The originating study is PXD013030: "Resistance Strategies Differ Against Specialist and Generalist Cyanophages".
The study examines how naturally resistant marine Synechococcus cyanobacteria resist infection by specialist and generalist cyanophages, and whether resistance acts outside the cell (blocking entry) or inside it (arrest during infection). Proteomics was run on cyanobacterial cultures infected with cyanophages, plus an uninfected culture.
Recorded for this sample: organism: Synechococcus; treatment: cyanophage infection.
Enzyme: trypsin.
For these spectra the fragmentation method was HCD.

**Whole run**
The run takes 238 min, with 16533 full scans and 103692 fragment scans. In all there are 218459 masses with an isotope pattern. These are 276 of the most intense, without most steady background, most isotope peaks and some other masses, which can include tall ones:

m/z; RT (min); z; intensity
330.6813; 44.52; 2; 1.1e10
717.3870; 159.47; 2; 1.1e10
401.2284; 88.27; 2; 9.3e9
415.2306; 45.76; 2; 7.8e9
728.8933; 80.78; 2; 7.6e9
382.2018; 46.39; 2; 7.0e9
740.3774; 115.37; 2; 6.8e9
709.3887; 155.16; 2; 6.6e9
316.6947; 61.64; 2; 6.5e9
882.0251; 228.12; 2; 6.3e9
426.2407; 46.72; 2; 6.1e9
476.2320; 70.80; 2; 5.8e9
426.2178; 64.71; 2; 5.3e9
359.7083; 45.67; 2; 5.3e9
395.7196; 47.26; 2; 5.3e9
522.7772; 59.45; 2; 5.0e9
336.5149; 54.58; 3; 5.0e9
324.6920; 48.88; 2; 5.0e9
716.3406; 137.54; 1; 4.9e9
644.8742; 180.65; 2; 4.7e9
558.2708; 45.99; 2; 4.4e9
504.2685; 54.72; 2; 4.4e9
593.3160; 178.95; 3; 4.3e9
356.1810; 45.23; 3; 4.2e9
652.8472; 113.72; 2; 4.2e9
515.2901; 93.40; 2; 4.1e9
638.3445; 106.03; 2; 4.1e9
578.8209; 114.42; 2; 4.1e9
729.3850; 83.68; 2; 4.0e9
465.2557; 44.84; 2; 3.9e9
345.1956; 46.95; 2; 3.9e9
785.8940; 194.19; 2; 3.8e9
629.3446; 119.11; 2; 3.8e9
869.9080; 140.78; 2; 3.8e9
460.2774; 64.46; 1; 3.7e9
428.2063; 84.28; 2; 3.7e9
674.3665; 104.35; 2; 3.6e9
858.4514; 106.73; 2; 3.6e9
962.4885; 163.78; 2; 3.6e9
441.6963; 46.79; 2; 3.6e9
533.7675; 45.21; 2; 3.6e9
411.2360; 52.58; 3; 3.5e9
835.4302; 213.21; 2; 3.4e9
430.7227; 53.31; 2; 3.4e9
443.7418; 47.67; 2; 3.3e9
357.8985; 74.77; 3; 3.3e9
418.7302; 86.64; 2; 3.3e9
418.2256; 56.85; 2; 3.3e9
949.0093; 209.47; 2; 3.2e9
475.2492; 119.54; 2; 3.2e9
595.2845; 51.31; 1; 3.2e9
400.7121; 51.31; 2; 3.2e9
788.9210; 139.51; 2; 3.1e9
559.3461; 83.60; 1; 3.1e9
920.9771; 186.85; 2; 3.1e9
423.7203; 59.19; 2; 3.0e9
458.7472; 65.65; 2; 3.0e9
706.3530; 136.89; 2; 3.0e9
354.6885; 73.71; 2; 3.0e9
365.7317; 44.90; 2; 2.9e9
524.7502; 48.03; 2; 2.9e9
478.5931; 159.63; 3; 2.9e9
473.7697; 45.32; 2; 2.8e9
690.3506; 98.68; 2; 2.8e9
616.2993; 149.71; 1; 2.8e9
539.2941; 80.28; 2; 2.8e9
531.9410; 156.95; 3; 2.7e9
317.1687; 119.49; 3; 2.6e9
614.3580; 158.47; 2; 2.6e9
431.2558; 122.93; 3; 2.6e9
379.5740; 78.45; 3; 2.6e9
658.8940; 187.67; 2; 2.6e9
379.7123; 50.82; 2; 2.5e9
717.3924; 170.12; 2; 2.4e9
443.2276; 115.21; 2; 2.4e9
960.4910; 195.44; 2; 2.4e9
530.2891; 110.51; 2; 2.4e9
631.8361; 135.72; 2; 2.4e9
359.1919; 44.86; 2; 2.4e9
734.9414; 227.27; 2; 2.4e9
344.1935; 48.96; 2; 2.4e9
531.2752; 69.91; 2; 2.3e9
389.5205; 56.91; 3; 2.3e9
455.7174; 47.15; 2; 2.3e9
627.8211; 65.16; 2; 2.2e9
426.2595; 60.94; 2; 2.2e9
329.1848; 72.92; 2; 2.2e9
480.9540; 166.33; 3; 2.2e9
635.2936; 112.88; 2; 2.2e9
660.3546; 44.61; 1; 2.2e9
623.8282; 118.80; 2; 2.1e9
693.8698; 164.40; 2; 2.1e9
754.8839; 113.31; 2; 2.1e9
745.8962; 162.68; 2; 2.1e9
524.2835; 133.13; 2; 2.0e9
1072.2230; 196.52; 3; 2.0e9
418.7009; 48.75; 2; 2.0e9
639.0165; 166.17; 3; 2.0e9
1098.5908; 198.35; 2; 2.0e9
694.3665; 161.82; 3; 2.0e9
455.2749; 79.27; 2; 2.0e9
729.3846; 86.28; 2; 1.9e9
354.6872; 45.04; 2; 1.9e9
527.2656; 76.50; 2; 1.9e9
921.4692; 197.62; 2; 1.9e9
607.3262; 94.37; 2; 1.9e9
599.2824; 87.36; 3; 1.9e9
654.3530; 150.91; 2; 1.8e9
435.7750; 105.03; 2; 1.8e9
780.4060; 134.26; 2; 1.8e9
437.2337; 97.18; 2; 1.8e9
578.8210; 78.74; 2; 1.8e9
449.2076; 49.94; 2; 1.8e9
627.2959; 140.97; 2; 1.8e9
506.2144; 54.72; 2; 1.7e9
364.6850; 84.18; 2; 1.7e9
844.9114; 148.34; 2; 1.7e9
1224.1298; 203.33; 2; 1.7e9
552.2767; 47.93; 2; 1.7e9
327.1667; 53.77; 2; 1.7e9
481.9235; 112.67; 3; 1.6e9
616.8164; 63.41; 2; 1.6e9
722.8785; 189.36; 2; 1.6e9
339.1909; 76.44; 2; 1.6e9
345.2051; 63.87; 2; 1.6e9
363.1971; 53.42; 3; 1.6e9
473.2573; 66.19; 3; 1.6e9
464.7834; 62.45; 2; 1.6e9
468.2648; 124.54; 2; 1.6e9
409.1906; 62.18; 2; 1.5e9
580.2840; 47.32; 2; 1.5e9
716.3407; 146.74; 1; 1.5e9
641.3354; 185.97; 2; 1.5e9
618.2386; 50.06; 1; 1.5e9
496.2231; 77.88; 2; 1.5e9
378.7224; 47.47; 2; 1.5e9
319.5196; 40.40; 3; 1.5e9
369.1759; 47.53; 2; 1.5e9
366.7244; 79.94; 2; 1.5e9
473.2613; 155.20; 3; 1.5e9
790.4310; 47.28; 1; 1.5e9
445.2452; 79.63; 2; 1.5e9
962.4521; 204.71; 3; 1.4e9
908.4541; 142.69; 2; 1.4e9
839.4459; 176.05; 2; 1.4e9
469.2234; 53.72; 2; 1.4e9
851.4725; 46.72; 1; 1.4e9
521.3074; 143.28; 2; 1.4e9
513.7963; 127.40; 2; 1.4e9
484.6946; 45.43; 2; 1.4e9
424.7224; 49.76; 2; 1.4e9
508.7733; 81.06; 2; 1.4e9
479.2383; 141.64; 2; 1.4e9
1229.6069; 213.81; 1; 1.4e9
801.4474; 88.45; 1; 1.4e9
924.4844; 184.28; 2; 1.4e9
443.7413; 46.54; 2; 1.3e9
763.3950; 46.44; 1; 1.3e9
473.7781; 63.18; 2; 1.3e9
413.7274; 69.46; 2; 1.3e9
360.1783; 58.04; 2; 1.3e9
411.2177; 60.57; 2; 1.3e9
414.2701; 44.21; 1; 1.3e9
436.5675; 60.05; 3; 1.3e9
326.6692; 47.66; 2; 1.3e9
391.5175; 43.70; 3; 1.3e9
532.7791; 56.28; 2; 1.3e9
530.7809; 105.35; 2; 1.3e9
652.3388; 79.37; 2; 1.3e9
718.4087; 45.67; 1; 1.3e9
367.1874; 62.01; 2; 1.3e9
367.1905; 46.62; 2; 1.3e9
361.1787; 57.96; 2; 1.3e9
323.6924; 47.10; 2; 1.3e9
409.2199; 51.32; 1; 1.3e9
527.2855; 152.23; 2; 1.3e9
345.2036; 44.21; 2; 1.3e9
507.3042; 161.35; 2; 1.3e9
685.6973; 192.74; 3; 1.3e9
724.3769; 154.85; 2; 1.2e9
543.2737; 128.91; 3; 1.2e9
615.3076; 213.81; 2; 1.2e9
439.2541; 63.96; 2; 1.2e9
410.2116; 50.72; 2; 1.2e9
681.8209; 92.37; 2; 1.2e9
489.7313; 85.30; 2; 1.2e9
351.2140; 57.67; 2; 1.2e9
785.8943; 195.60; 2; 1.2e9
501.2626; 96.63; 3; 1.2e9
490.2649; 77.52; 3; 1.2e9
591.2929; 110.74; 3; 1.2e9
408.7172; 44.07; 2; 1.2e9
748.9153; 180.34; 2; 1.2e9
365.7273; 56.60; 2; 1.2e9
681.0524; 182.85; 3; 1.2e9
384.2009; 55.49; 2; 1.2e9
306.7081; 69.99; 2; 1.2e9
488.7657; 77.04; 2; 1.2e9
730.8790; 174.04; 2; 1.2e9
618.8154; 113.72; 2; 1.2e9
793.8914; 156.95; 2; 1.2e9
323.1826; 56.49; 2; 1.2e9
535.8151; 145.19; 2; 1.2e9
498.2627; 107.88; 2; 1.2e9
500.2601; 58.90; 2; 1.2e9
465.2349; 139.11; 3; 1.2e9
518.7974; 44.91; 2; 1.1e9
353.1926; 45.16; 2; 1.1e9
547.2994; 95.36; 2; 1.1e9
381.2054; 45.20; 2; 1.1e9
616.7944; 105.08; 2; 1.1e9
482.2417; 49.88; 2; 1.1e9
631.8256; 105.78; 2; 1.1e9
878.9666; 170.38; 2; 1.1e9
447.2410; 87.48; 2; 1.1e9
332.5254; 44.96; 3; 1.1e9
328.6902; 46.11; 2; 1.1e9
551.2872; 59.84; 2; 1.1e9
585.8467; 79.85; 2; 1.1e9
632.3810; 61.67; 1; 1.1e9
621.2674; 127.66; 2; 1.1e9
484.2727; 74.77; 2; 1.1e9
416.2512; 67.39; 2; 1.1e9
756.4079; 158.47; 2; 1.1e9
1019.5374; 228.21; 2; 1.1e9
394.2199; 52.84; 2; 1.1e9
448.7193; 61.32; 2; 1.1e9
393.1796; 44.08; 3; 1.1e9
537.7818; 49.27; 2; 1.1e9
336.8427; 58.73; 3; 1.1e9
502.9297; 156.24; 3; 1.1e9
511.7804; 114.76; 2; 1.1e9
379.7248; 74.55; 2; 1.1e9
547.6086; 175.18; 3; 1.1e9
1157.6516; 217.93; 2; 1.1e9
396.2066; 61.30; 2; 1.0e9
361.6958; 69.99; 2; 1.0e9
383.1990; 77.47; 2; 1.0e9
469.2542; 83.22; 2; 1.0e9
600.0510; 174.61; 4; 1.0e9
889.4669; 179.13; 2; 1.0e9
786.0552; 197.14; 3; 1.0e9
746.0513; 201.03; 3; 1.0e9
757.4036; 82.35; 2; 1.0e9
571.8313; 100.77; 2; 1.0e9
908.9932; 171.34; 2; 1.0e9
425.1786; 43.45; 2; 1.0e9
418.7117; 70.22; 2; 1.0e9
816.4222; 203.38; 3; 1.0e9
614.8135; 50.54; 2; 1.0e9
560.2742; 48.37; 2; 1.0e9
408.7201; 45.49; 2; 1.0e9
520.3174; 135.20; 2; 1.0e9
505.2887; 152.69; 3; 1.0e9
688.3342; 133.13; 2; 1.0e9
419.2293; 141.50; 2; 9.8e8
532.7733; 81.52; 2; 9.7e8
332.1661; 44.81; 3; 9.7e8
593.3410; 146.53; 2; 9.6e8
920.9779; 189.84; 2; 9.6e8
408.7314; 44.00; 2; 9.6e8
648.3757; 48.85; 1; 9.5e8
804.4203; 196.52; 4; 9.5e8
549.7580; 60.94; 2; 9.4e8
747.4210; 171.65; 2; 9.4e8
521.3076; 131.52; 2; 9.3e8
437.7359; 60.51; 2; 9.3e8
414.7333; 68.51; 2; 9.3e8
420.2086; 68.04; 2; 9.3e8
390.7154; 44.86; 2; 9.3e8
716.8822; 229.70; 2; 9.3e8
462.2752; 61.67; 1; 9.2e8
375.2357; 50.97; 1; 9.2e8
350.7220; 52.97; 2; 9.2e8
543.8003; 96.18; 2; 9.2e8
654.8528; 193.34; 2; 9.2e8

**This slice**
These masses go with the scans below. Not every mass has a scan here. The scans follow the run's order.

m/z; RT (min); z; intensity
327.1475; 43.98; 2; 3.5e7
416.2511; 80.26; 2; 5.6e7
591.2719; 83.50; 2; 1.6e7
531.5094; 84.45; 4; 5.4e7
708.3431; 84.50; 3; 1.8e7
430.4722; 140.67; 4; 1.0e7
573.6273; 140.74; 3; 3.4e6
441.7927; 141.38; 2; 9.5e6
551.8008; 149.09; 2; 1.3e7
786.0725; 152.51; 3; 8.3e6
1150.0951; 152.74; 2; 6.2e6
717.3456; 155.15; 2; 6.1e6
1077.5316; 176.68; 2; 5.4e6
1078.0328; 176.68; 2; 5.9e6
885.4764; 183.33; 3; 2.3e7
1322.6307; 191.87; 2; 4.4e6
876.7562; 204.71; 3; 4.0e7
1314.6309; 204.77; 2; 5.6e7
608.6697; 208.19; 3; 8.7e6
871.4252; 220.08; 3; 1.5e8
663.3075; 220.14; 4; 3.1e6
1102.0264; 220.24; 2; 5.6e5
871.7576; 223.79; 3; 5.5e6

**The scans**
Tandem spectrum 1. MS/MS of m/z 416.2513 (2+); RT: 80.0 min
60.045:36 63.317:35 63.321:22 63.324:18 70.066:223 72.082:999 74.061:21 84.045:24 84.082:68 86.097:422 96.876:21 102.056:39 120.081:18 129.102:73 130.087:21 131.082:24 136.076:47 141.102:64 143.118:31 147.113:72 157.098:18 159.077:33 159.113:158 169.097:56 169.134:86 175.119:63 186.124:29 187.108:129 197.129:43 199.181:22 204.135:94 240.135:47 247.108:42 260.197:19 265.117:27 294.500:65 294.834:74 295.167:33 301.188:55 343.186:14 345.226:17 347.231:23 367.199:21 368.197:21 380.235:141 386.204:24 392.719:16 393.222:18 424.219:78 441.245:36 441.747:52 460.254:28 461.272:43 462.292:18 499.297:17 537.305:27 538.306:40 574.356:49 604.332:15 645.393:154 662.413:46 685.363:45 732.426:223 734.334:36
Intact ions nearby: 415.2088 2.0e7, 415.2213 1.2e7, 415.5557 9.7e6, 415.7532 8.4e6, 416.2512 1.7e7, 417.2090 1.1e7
Assignment: unidentified

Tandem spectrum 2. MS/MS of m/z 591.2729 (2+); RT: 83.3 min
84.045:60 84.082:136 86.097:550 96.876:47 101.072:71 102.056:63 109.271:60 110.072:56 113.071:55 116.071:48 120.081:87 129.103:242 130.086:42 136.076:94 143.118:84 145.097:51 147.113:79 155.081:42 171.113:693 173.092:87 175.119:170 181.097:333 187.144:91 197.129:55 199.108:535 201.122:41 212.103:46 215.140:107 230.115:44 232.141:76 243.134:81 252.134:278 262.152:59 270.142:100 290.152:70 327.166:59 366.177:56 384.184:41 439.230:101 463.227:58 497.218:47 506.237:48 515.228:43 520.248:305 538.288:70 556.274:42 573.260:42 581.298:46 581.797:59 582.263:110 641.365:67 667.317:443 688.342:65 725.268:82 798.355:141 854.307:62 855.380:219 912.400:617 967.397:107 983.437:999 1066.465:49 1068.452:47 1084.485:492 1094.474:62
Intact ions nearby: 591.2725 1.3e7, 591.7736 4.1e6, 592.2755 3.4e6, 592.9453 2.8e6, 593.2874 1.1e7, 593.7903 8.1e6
Assignment: PTAGGMFGSNSR (0.99)
Fragment annotation:
ion	m/z
immonium F	120.081
int TA-CO	145.097
int TA-H2O	155.081
a2	171.113
int TA	173.092
y1	175.119
b2-H2O	181.097
b2	199.108
int TAG-H2O	212.103
int TAG	230.115
b3-H2O	252.134
y2	262.152
b3	270.142
b4	327.166
b5-H2O	366.177
b5	384.184
y4	463.227
b6-H2O	497.218
b6	515.228
y5	520.248
p-H2O 2+	582.263
y6	667.317
y7	798.355
y8	855.380
y9	912.400
y10	983.437
y11-H2O	1066.465
y11	1084.485

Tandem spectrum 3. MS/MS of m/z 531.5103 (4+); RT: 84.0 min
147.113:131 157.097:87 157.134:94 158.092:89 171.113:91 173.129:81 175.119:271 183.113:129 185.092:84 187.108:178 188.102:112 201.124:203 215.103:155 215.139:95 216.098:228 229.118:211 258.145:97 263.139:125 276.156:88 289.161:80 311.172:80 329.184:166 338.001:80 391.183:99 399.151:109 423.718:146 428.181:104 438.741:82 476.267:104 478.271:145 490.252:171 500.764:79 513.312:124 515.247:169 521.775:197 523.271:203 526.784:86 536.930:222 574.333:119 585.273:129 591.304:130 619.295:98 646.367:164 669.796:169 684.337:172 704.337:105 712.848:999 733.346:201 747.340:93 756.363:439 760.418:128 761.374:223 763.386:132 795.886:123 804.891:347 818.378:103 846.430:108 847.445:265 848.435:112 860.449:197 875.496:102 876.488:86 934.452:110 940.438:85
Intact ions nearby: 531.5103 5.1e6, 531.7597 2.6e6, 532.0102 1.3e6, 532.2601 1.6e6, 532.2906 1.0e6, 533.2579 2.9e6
Assignment: LDATNPSGGEEQIHVDRER (0.90)
Fragment annotation:
ion	m/z
y1-NH3	158.092
y1	175.119
a2	201.124
b2	229.118
int PSGGE	428.181
b5	515.247
y8 2+	526.784
y14 3+	536.930
y9 2+	591.304
y11 2+	684.337
y12-NH3 2+	704.337
y12 2+	712.848
y14-H2O 2+	795.886
y14 2+	804.891

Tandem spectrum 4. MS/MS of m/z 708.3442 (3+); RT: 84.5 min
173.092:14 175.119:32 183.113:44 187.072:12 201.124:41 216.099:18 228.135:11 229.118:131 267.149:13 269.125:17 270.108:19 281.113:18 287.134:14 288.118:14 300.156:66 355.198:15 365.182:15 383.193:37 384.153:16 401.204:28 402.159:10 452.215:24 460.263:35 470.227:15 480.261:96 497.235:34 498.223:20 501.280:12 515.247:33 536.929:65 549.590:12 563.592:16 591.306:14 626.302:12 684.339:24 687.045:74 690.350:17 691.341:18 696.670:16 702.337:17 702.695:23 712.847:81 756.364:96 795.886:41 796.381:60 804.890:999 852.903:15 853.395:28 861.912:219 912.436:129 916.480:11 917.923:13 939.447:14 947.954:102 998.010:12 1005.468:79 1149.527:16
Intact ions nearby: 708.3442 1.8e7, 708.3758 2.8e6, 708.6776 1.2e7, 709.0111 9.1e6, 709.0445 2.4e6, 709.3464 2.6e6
The same neutral mass as scan 3, in a different charge state. The peaks in common include that scan's b2, b5, y1, y9 2+, y11 2+, y12 2+ and y14 2+.
Assignment: LDATNPSGGEEQIHVDRER (0.99)
Fragment annotation:
ion	m/z
int AT	173.092
y1	175.119
int DA	187.072
a2	201.124
int TN	216.099
b2	229.118
int DAT-H2O	270.108
y2-NH3	287.134
int DAT	288.118
b3	300.156
b4-H2O	383.193
b4	401.204
int DATN	402.159
y3	460.263
b5-H2O	497.235
b5-NH3	498.223
b5	515.247
y9 2+	591.306
y11 2+	684.339
p-H2O 3+	702.337
y12 2+	712.847
y14-H2O 2+	795.886
y14-NH3 2+	796.381
y14 2+	804.890
y15-H2O 2+	852.903
y15-NH3 2+	853.395
y15 2+	861.912
y16 2+	912.436
y17-NH3 2+	939.447
y17 2+	947.954
y18 2+	1005.468

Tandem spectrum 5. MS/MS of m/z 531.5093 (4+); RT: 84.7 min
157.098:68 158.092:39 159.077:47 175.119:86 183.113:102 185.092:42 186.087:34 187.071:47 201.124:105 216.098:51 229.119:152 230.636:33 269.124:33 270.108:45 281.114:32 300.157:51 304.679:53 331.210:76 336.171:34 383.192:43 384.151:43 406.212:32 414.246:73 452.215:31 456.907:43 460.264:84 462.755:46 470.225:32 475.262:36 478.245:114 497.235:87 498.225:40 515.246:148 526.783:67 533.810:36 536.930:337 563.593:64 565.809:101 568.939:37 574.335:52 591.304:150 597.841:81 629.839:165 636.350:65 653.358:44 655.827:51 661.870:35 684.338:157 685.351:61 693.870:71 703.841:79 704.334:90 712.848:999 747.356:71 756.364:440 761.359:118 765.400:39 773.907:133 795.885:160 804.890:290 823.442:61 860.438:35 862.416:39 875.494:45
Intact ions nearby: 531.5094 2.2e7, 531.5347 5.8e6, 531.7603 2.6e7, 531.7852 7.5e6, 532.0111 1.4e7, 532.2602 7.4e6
Same neutral mass as scan 4, at another charge and at about the same time. Shared peaks include scan 4's b3, b5, y1, y3, y9 2+, y11 2+, y12 2+ and y14 2+.
Assignment: LDATNPSGGEEQIHVDRER (0.99)
Fragment annotation:
ion	m/z
int PS-CO	157.098
y1-NH3	158.092
int DA-CO	159.077
y1	175.119
int PS	185.092
int DA	187.071
a2	201.124
int TN	216.098
b2	229.119
y3 2+	230.636
b3	300.157
b4-H2O	383.192
y6 2+	406.212
y3	460.264
y7 2+	462.755
b5-H2O	497.235
b5-NH3	498.225
b5	515.246
y8 2+	526.783
y14 3+	536.930
y9 2+	591.304
y10 2+	655.827
y11 2+	684.338
y12-H2O 2+	703.841
y12-NH3 2+	704.334
y12 2+	712.848
y13-H2O 2+	747.356
y14-H2O 2+	795.885
y14 2+	804.890

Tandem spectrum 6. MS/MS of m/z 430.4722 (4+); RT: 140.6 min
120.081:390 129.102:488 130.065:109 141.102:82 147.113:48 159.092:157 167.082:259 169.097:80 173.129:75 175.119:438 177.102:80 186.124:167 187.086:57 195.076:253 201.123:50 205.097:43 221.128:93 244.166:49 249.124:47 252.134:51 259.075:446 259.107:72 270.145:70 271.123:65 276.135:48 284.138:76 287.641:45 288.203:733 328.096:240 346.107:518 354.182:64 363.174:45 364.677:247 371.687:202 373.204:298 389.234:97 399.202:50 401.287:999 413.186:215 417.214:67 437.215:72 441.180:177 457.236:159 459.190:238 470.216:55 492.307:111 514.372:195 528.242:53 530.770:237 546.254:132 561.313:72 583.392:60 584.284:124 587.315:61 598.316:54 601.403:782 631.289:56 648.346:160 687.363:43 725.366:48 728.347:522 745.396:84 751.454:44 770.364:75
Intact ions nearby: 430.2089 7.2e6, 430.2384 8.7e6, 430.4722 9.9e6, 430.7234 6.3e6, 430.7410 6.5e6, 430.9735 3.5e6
Assignment: PATFELFGKPGHFDR (0.99)
Fragment annotation:
ion	m/z
immonium F	120.081
a2	141.102
b2	169.097
y1	175.119
b3-H2O	252.134
b3	270.145
y4 2+	287.641
y9 3+	354.182
y6 2+	364.677
b4-H2O	399.202
b4	417.214
y3	437.215
y8 2+	457.236
b5-H2O	528.242
y9 2+	530.770
b5	546.254
y10 2+	587.315
y5	631.289
y12 2+	725.366
y6	728.347

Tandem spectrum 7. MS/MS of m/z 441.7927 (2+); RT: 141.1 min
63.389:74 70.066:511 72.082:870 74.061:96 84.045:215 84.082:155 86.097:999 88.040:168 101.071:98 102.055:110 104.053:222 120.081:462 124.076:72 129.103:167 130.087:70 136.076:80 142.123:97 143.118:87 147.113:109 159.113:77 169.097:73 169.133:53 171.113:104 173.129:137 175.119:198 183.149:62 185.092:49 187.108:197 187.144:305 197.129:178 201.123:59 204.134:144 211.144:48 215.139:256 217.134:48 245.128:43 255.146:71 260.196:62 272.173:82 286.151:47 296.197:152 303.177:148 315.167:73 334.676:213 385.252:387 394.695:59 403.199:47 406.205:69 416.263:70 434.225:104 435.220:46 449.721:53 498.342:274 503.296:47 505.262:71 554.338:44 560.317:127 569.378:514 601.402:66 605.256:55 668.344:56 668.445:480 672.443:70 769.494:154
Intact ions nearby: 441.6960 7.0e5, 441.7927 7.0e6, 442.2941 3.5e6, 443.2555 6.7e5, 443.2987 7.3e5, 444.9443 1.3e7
Assignment: LTVALLPR (0.99)
Fragment annotation:
ion	m/z
immonium P	70.066
immonium V	72.082
immonium T	74.061
immonium L/I	86.097
int VA-CO	143.118
int VA	171.113
int TV-CO	173.129
y1	175.119
int LP-CO	183.149
a2	187.144
b2-H2O	197.129
int TV	201.123
int LP	211.144
b2	215.139
y2-NH3	255.146
y2	272.173
b3-H2O	296.197
y4	498.342
y5	569.378
y6	668.445
y7	769.494

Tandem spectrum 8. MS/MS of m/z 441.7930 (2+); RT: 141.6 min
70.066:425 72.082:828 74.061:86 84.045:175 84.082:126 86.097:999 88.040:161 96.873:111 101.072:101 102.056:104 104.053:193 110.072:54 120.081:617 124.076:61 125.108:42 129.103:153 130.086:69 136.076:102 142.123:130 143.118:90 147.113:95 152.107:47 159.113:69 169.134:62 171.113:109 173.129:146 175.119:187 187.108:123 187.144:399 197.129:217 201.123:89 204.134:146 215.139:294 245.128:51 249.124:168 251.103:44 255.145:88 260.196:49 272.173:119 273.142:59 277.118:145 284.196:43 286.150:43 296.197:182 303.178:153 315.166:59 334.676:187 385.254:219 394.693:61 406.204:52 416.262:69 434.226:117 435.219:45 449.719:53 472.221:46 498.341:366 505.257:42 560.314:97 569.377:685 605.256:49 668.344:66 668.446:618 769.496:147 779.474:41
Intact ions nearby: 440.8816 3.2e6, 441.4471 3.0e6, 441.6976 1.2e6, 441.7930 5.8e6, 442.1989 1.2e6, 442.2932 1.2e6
The same precursor as scan 7 and at about the same time. Shared peaks include scan 7's b2, y1, y2, y4, y5, y6 and y7.
Assignment: LTVALLPR (0.99)
Fragment annotation:
ion	m/z
immonium P	70.066
immonium V	72.082
immonium T	74.061
immonium L/I	86.097
int VA-CO	143.118
int VA	171.113
int TV-CO	173.129
y1	175.119
a2	187.144
b2-H2O	197.129
int TV	201.123
b2	215.139
y2-NH3	255.145
y2	272.173
int VAL	284.196
b3-H2O	296.197
y3	385.254
y4	498.341
y5	569.377
y6	668.446
y7	769.496

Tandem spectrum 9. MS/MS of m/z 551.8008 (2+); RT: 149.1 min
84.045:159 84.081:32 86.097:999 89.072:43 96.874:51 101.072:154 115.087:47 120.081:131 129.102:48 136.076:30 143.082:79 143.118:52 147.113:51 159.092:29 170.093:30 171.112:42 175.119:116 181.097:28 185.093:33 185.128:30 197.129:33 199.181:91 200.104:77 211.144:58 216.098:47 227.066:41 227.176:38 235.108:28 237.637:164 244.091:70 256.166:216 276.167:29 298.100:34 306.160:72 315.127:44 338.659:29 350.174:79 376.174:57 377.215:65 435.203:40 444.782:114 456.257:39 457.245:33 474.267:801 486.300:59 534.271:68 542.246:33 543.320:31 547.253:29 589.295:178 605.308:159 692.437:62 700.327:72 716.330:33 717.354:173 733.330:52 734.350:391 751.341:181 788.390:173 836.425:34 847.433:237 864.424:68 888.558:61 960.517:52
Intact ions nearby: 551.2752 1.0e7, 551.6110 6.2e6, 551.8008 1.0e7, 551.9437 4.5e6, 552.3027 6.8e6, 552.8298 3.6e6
Assignment: AALLEAVEMR (0.99)
Fragment annotation:
ion	m/z
immonium E-H2O	84.045
immonium L/I	86.097
a2	115.087
b2	143.082
y1	175.119
b3	256.166
y2	306.160
y3	435.203
y4	534.271
y5	605.308
y6	734.350
y7	847.433
y8	960.517
Probable co-eluting peptide: FPSFSQGLAQDPTTR, charge 3, m/z 551.27; its peaks: y2 276.167, y3 377.215, y4 474.267, y5 589.295, y6 717.354, b7 751.341, y7 788.390, b8 864.424

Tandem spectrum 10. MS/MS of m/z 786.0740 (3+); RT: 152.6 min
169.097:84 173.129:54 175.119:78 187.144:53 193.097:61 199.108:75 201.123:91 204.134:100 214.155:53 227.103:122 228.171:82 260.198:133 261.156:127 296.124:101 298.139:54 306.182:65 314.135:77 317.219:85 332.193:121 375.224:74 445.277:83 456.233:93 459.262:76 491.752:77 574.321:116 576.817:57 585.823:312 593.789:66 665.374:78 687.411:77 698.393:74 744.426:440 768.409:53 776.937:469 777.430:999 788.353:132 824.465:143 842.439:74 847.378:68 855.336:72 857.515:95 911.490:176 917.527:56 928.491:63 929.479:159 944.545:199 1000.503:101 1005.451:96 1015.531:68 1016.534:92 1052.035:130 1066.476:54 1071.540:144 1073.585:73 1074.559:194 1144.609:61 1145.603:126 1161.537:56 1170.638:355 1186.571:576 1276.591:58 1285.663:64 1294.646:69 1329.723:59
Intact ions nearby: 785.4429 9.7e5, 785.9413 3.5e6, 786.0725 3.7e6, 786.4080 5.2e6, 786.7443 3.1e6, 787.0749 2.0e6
Assignment: no reliable match

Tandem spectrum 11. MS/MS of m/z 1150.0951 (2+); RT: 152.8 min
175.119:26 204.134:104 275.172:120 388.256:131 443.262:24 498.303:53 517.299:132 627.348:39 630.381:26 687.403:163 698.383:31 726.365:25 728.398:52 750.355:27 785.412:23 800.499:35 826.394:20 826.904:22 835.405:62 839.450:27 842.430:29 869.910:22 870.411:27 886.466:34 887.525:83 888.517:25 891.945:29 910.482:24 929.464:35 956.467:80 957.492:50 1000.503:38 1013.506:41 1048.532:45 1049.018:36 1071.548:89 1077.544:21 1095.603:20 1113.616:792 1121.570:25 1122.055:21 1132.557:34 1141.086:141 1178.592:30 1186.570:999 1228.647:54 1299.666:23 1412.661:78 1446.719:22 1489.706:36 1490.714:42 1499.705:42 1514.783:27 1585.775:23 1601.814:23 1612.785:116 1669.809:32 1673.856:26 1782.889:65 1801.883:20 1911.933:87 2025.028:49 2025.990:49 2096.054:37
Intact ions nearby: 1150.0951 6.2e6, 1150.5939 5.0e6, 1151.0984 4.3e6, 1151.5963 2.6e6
Assignment: LIRDEASGSAADPESIGIELAGK (0.99)
Fragment annotation:
ion	m/z
y2	204.134
y3	275.172
y4	388.256
b4	498.303
y5	517.299
b5	627.348
y6	630.381
y7	687.403
b6	698.383
b15 2+	750.355
b7	785.412
y8	800.499
b17-H2O 2+	826.394
b17-NH3 2+	826.904
b17 2+	835.405
b8	842.430
y9	887.525
b18 2+	891.945
b9	929.464
b19 2+	956.467
b10	1000.503
b21 2+	1048.532
b11	1071.548
y11-H2O	1095.603
y11	1113.616
p-H2O 2+	1141.086
b12	1186.570
y12	1228.647
y13	1299.666
b14	1412.661
b15	1499.705
y16	1514.783
y17	1601.814
b16	1612.785
b17	1669.809
b18	1782.889
y19	1801.883
b19	1911.933
b20	2025.028
b21	2096.054

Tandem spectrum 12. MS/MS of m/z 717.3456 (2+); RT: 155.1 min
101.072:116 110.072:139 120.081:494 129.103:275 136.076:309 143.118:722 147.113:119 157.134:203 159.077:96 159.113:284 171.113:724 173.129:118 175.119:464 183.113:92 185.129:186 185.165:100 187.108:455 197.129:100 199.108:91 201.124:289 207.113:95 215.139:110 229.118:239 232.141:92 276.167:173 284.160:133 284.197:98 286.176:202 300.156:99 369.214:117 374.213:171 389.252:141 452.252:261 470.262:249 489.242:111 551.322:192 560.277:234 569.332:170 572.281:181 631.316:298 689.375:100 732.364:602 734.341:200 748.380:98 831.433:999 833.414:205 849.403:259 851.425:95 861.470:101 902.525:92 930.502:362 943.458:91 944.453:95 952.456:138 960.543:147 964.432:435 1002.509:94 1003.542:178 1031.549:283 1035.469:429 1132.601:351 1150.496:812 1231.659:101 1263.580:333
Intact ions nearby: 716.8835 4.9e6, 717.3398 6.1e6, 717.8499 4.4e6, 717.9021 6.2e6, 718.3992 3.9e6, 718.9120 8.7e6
Assignment: AVIDADC[Carbamidomethyl]NWLTR (0.99)
Fragment annotation:
ion	m/z
a2	143.118
b2	171.113
y1	175.119
y2	276.167
b3	284.197
int IDA	300.156
y3	389.252
b5-H2O	452.252
b5	470.262
y5	689.375
y6	849.403
y7	964.432
y8	1035.469
y9	1150.496
y10	1263.580

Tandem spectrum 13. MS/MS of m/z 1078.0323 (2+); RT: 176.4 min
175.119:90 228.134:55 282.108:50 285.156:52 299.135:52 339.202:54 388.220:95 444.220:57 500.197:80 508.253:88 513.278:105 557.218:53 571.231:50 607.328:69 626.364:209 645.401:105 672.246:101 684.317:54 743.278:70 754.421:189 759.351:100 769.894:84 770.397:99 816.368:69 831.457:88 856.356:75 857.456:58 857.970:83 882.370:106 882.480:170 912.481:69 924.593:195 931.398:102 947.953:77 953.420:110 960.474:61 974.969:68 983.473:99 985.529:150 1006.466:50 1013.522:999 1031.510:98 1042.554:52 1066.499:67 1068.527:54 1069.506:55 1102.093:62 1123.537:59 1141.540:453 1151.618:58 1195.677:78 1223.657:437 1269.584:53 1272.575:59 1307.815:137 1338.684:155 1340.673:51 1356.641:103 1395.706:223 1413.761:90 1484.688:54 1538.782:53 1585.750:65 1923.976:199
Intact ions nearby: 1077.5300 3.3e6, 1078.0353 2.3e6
Assignment: RGDALLQQMPIN[Deamidated]GPDTADALG isolated at M+1 (0.90)
Fragment annotation:
ion	m/z
int PDTAD	500.197
b5	513.278
b6	626.364
b7	754.421
y8	759.351
y9	816.368
b8	882.480
y10	931.398
b18 2+	947.953
b19 2+	983.473
a9	985.529
b9	1013.522
b20-NH3 2+	1031.510
p-H2O 2+	1068.527
y12-H2O	1123.537
y12	1141.540
b11	1223.657
y13	1272.575
b12	1338.684
b13	1395.706

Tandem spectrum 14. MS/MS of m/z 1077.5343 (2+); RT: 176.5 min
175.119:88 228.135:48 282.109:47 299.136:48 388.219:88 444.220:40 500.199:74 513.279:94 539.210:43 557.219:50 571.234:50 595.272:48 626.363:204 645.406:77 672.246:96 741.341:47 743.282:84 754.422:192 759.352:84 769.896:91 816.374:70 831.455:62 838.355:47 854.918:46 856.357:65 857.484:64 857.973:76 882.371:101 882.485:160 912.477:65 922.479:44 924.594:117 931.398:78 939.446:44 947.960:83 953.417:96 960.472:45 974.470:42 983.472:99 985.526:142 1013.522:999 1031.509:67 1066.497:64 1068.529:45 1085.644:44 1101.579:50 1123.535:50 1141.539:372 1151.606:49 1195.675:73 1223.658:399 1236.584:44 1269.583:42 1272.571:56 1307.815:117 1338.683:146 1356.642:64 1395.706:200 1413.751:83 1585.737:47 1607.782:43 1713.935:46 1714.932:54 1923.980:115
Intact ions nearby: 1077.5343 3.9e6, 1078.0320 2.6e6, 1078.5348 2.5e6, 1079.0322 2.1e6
Assignment: RGDALLQQMPIN[Deamidated]GPDTADALG (0.99)
Fragment annotation:
ion	m/z
int PDTAD	500.199
b5	513.279
int PDTADA	571.234
int PIN[Deamidated]GPD	595.272
b6	626.363
y8-H2O	741.341
b7	754.422
y8	759.352
y9	816.374
b16 2+	854.918
b8	882.485
y10	931.398
b18-NH3 2+	939.446
b18 2+	947.960
b19-H2O 2+	974.470
b19 2+	983.472
a9	985.526
b9	1013.522
b20-NH3 2+	1031.509
p-H2O 2+	1068.529
y12-H2O	1123.535
y12	1141.539
b11	1223.658
y13	1272.571
b12	1338.683
b13	1395.706
b15	1607.782

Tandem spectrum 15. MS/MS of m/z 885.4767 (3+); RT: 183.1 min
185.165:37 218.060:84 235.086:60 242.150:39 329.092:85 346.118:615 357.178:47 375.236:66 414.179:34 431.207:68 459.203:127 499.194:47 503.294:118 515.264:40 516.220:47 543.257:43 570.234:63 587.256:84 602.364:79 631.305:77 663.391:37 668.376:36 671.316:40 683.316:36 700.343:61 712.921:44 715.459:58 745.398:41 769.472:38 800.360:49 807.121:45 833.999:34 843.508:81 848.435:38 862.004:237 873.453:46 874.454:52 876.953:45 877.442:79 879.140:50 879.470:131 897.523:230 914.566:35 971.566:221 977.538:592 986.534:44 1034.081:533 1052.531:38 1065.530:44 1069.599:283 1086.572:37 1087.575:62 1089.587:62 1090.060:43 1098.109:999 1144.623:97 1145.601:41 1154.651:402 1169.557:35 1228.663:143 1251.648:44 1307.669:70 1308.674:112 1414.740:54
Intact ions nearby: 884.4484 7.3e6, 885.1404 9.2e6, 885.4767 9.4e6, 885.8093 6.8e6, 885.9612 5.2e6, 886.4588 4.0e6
Assignment: C[Carbamidomethyl]GQLGALC[Carbamidomethyl]AGQIVTQLGARPQVSLR isolated at M+1 (0.98)
Fragment annotation:
ion	m/z
b2	218.060
int QL	242.150
b3-NH3	329.092
b3	346.118
y3	375.236
a4	431.207
b4	459.203
b5-NH3	499.194
b5	516.220
b6-NH3	570.234
b6	587.256
y5	602.364
y12 2+	663.391
b7-NH3	683.316
b7	700.343
y13 2+	712.921
y16 2+	862.004
p-H2O 3+	879.140
p-NH3 3+	879.470
y17 2+	897.523
y18 2+	977.538
y19 2+	1034.081
y20 2+	1069.599
y21-NH3 2+	1089.587
y21 2+	1098.109
y22 2+	1154.651

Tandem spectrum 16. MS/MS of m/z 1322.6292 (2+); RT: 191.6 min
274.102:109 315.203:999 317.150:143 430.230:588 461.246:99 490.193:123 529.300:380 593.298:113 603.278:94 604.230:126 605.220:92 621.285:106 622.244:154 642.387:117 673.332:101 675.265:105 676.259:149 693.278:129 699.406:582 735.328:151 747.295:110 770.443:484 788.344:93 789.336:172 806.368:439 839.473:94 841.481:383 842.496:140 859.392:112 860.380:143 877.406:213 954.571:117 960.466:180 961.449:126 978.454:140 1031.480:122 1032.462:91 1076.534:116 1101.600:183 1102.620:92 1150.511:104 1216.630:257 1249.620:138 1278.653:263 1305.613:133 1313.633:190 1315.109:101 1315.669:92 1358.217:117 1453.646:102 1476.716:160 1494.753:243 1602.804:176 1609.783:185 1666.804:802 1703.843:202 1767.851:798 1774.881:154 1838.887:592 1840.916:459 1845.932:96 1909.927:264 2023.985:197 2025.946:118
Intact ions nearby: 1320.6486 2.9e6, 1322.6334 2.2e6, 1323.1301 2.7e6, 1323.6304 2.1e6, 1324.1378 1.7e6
Assignment: AISEGYNAATGDYVDM[Dioxidation]LAAGIVDPAK (0.90)
Fragment annotation:
ion	m/z
int SEG	274.102
y3	315.203
y4	430.230
y5	529.300
a6	593.298
b6-H2O	603.278
b6	621.285
y6	642.387
y7	699.406
b7	735.328
y8	770.443
b8-NH3	789.336
b8	806.368
y9	841.481
b9-H2O	859.392
b9-NH3	860.380
b9	877.406
y10	954.571
b10	978.454
b12	1150.511
p-H2O 2+	1313.633
y14	1494.753
y15	1609.783
y16	1666.804
y17	1767.851
y18	1838.887
y19	1909.927
y20	2023.985

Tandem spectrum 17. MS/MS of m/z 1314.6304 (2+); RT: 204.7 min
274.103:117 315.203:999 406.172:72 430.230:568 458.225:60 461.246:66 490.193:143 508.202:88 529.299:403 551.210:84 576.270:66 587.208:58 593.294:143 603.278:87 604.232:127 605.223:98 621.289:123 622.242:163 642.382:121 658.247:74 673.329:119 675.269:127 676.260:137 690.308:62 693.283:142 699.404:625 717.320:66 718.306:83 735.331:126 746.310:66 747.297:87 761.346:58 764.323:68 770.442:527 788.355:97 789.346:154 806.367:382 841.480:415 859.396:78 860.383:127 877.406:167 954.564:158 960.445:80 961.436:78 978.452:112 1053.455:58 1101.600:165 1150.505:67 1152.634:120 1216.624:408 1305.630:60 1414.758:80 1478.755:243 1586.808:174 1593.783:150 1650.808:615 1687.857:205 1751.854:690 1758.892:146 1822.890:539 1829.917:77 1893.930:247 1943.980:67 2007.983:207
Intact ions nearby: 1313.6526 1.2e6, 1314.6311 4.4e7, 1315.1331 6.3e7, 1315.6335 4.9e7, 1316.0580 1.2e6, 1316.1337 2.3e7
Relative to scan 16, the neutral mass is about 16.00 Da lighter. Shared peaks include that scan's y3, y4, y5, y6, y7, y8, y9 and y10. Moved by the same mass: that scan's y14 to 1478.755, y15 to 1593.783, y16 to 1650.808, y17 to 1751.854, y18 to 1822.890.
Assignment: AISEGYNAATGDYVDM[Oxidation]LAAGIVDPAK (0.99)
Fragment annotation:
ion	m/z
int SEG	274.103
y3	315.203
int GYNA	406.172
y4	430.230
b5	458.225
y5	529.299
a6	593.294
b6-H2O	603.278
b6	621.289
y6	642.382
y7	699.404
b7-H2O	717.320
b7-NH3	718.306
b7	735.331
y8	770.442
b8-H2O	788.355
b8-NH3	789.346
b8	806.367
y9	841.480
b9-H2O	859.396
b9-NH3	860.383
b9	877.406
y10	954.564
b10-H2O	960.445
b10	978.452
y11	1101.600
b12	1150.505
y12-CH4SO	1152.634
y12	1216.624
p-H2O 2+	1305.630
y14-CH4SO	1414.758
y14	1478.755
y16-CH4SO	1586.808
y15	1593.783
y16	1650.808
y17-CH4SO	1687.857
y17	1751.854
y18-CH4SO	1758.892
y18	1822.890
y19-CH4SO	1829.917
y19	1893.930
y20-CH4SO	1943.980
y20	2007.983

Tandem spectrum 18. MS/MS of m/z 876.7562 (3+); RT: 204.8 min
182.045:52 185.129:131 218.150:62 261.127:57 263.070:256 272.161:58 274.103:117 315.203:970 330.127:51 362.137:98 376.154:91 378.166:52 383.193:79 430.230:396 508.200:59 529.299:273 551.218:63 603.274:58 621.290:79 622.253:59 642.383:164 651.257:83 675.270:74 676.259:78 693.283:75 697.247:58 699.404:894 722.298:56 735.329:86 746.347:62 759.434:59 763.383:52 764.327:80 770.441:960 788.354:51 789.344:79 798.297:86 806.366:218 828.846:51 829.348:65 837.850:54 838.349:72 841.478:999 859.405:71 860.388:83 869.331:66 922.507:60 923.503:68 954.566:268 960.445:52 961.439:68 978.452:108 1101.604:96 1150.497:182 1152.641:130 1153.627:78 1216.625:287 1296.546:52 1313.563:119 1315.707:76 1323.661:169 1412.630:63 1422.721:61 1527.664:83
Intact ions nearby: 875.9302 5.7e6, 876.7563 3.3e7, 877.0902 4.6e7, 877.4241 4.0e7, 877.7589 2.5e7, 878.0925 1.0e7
The same neutral mass as scan 17, in a different charge state and at about the same time. The peaks in common include that scan's y5, y6, y7, y8, y9, y10, y11 and y12.
Assignment: AISEGYNAATGDYVDM[Oxidation]LAAGIVDPAK (0.99)
Fragment annotation:
ion	m/z
b2	185.129
y2	218.150
int M[Oxidation]L	261.127
int DM[Oxidation]	263.070
b3	272.161
int SEG	274.103
y3	315.203
int VDM[Oxidation]	362.137
int DM[Oxidation]L	376.154
int DYV	378.166
b4-H2O	383.193
y4	430.230
y5	529.299
b6-H2O	603.274
b6	621.290
y6	642.383
y7	699.404
b7	735.329
y8	770.441
b8-H2O	788.354
b8-NH3	789.344
b8	806.366
y9	841.478
y10	954.566
b10-H2O	960.445
b10	978.452
y11	1101.604
b12	1150.497
y12	1216.625
b13-NH3	1296.546
b13	1313.563
b14	1412.630
b15	1527.664

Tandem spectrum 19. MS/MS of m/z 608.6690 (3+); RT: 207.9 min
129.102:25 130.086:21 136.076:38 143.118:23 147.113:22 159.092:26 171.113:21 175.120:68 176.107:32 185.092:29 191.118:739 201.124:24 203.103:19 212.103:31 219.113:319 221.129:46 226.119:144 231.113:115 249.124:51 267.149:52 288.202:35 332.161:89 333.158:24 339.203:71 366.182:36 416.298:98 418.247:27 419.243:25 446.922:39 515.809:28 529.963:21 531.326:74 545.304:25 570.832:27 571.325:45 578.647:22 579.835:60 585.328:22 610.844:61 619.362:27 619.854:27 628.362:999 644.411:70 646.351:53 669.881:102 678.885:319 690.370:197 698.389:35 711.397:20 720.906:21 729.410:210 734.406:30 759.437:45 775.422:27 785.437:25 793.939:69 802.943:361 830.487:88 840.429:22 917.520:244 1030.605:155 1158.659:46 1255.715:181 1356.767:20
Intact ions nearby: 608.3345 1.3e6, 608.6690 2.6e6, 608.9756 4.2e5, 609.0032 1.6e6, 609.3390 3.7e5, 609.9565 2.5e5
Assignment: AFFTTPQLSWIDKLR isolated at M+1 (0.99)
Fragment annotation:
ion	m/z
immonium W	159.092
y1	175.120
int TT-H2O	185.092
a2	191.118
int LS	201.124
int TT	203.103
b2	219.113
int FT-CO	221.129
int PQ	226.119
int FT-H2O	231.113
int FT	249.124
y2	288.202
int PQL	339.203
b3	366.182
y3	416.298
y8 2+	515.809
y4	531.326
y9-H2O 2+	570.832
y9-NH3 2+	571.325
y9 2+	579.835
y10-H2O 2+	619.362
y10-NH3 2+	619.854
y10 2+	628.362
y5	644.411
y11-H2O 2+	669.881
y11 2+	678.885
y12 2+	729.410
y13-H2O 2+	793.939
y13 2+	802.943
y6	830.487
y7	917.520
y8	1030.605
y9	1158.659
y10	1255.715
y11	1356.767

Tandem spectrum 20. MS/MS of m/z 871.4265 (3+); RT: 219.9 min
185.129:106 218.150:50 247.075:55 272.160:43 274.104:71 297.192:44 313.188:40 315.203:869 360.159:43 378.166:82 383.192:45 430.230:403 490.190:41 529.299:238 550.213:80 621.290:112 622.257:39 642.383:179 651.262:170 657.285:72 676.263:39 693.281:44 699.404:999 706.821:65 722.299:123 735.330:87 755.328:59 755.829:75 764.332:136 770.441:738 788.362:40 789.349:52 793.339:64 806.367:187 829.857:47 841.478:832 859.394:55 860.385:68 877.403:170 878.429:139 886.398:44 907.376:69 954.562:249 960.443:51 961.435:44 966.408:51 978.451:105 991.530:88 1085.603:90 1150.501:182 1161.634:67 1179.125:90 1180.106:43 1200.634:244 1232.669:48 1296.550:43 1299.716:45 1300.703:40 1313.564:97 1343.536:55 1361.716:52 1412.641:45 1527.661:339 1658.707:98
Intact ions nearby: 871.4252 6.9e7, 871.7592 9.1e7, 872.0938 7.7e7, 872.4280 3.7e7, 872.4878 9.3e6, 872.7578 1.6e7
Compared with scan 17, the neutral mass is about 15.99 Da lighter. Shared peaks include that scan's y3, y4, y5, y6, y7, y8, y9 and y10. Moved by the same mass: scan 17's y11 to 1085.603, y12 to 1200.634.
Assignment: AISEGYNAATGDYVDMLAAGIVDPAK (0.99)
Fragment annotation:
ion	m/z
b2	185.129
y2	218.150
int DM	247.075
b3	272.160
int SEG	274.104
y3-H2O	297.192
int LAAG	313.188
y3	315.203
int DML	360.159
int DYV	378.166
b4-H2O	383.192
y4	430.230
y5	529.299
b6	621.290
y6	642.383
y7	699.404
b7	735.330
y8	770.441
b8-H2O	788.362
b8-NH3	789.349
b8	806.367
y9	841.478
b9-H2O	859.394
b9-NH3	860.385
b9	877.403
y10	954.562
b10-H2O	960.443
b10-NH3	961.435
b10	978.451
y11	1085.603
b12	1150.501
y12	1200.634
b13-NH3	1296.550
b13	1313.564
b14	1412.641
b15	1527.661
b16	1658.707

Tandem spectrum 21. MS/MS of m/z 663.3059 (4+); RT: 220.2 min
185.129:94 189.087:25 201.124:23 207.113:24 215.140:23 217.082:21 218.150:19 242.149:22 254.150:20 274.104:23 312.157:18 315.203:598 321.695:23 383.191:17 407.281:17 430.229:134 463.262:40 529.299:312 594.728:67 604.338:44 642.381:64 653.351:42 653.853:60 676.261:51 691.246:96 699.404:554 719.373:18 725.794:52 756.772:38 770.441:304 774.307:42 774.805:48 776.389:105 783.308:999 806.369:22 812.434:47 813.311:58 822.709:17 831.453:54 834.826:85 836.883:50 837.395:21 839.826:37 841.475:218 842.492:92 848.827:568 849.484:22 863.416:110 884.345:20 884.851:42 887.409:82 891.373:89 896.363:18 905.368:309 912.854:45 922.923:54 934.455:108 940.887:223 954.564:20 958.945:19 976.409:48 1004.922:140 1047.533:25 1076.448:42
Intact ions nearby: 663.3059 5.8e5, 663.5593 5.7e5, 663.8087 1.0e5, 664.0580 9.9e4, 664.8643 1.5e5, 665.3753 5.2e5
Compared with scan 20, this peptide measures about 37.94 Da heavier. Recurring here: that scan's y3, y4, y5, y6, y7, y8, y9 and y10.
Assignment: AISEGYNAATGDYVDMLAAGIVDPAK, carrying a calcium ion in place of two protons (+37.947 Da) at an undetermined site (0.90)
Fragment annotation:
ion	m/z
b2	185.129
y2-NH3	201.124
y2	218.150
int AGI	242.149
b3-H2O	254.150
int SEG	274.104
int VDP	312.157
y3	315.203
y6 2+	321.695
b4-H2O	383.191
y4	430.229
y5	529.299
y6	642.381
y7	699.404
y8	770.441
b8	806.369
y16 2+	836.883
y9	841.475
y17 2+	887.409
y18 2+	922.923
y10	954.564

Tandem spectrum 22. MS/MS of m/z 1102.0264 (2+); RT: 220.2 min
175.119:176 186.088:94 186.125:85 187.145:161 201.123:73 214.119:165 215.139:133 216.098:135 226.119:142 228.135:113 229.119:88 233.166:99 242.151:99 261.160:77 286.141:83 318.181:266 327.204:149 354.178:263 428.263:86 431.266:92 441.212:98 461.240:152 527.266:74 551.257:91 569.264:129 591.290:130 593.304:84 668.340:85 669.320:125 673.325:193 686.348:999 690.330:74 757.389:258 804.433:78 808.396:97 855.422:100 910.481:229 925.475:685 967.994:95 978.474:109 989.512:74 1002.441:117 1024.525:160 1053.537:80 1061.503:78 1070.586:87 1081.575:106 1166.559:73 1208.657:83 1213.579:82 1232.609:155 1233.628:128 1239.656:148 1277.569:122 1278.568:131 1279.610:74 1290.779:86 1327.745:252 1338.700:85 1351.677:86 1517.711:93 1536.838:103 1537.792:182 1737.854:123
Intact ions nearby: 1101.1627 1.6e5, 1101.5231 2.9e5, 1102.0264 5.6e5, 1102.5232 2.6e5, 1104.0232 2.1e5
Assignment: NVIYSMFM[Oxidation]FQPAAPQQSQV isolated at M+1 (0.98)
Fragment annotation:
ion	m/z
a2	186.125
b2	214.119
y2-H2O	228.135
y2-NH3	229.119
b3	327.204
int PQQ	354.178
int PQQS	441.212
y4	461.240
int PAAPQQ	593.304
y6-H2O	668.340
y6-NH3	669.320
y6	686.348
b6-H2O	690.330
y7	757.389
b7	855.422
y9	925.475
b8	1002.441
y10	1053.537
b10-CH4SO	1213.579
b10	1277.569
b10 13C	1278.568

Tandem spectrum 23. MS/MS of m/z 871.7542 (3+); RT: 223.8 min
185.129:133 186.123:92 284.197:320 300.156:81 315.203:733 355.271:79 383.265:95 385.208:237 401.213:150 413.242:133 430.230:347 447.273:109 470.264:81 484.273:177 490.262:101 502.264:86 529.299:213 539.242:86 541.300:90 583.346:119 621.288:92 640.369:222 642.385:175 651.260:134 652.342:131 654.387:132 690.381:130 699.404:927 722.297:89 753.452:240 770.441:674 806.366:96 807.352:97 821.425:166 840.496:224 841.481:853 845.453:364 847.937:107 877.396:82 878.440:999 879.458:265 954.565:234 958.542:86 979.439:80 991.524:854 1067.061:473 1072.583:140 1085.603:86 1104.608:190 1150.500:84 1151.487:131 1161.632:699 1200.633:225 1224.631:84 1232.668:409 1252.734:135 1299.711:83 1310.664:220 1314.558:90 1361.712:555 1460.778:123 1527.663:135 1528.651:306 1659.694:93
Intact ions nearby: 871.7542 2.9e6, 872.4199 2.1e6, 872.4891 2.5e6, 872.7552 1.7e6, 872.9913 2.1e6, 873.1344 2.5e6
Against scan 20, the neutral mass is about 0.98 Da heavier. Recurring here: scan 20's y5, y6, y7, y8, y9, y10, y11 and y12. Shifted by that mass: scan 20's b8 to 807.352, b10 to 979.439, b12 to 1151.487, b13 to 1314.558, b15 to 1528.651.
Assignment: AISEGYN[Deamidated]AATGDYVDMLAAGIVDPAK (0.90)
Fragment annotation:
ion	m/z
b2	185.129
y3	315.203
int GIVD	385.208
y4	430.230
y5	529.299
b6	621.288
y6	642.385
y7	699.404
y8	770.441
b8	807.352
y9	841.481
y10	954.565
b10	979.439
y11	1085.603
b12	1151.487
y12	1200.633
y13	1299.711
b13	1314.558
b15	1528.651
b16	1659.694

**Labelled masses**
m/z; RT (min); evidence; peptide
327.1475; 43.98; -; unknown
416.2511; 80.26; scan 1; unknown
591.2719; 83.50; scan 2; PTAGGMFGSNSR
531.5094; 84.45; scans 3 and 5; LDATNPSGGEEQIHVDRER
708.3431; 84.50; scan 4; LDATNPSGGEEQIHVDRER
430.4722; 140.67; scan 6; PATFELFGKPGHFDR
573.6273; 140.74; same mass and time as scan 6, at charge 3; PATFELFGKPGHFDR
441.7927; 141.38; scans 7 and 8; LTVALLPR
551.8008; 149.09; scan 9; AALLEAVEMR
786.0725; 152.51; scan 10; unknown
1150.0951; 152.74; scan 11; LIRDEASGSAADPESIGIELAGK
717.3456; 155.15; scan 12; AVIDADC[Carbamidomethyl]NWLTR
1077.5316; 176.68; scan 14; RGDALLQQMPIN[Deamidated]GPDTADALG
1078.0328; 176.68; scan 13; RGDALLQQMPIN[Deamidated]GPDTADALG isolated at M+1
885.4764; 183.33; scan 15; C[Carbamidomethyl]GQLGALC[Carbamidomethyl]AGQIVTQLGARPQVSLR isolated at M+1
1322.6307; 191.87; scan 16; AISEGYNAATGDYVDM[Dioxidation]LAAGIVDPAK
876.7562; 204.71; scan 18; AISEGYNAATGDYVDM[Oxidation]LAAGIVDPAK
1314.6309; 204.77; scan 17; AISEGYNAATGDYVDM[Oxidation]LAAGIVDPAK
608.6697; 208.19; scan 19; AFFTTPQLSWIDKLR isolated at M+1
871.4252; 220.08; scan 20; AISEGYNAATGDYVDMLAAGIVDPAK
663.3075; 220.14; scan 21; AISEGYNAATGDYVDMLAAGIVDPAK, carrying a calcium ion in place of two protons (+37.947 Da) at an undetermined site
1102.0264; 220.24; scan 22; NVIYSMFM[Oxidation]FQPAAPQQSQV isolated at M+1
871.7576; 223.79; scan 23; AISEGYN[Deamidated]AATGDYVDMLAAGIVDPAK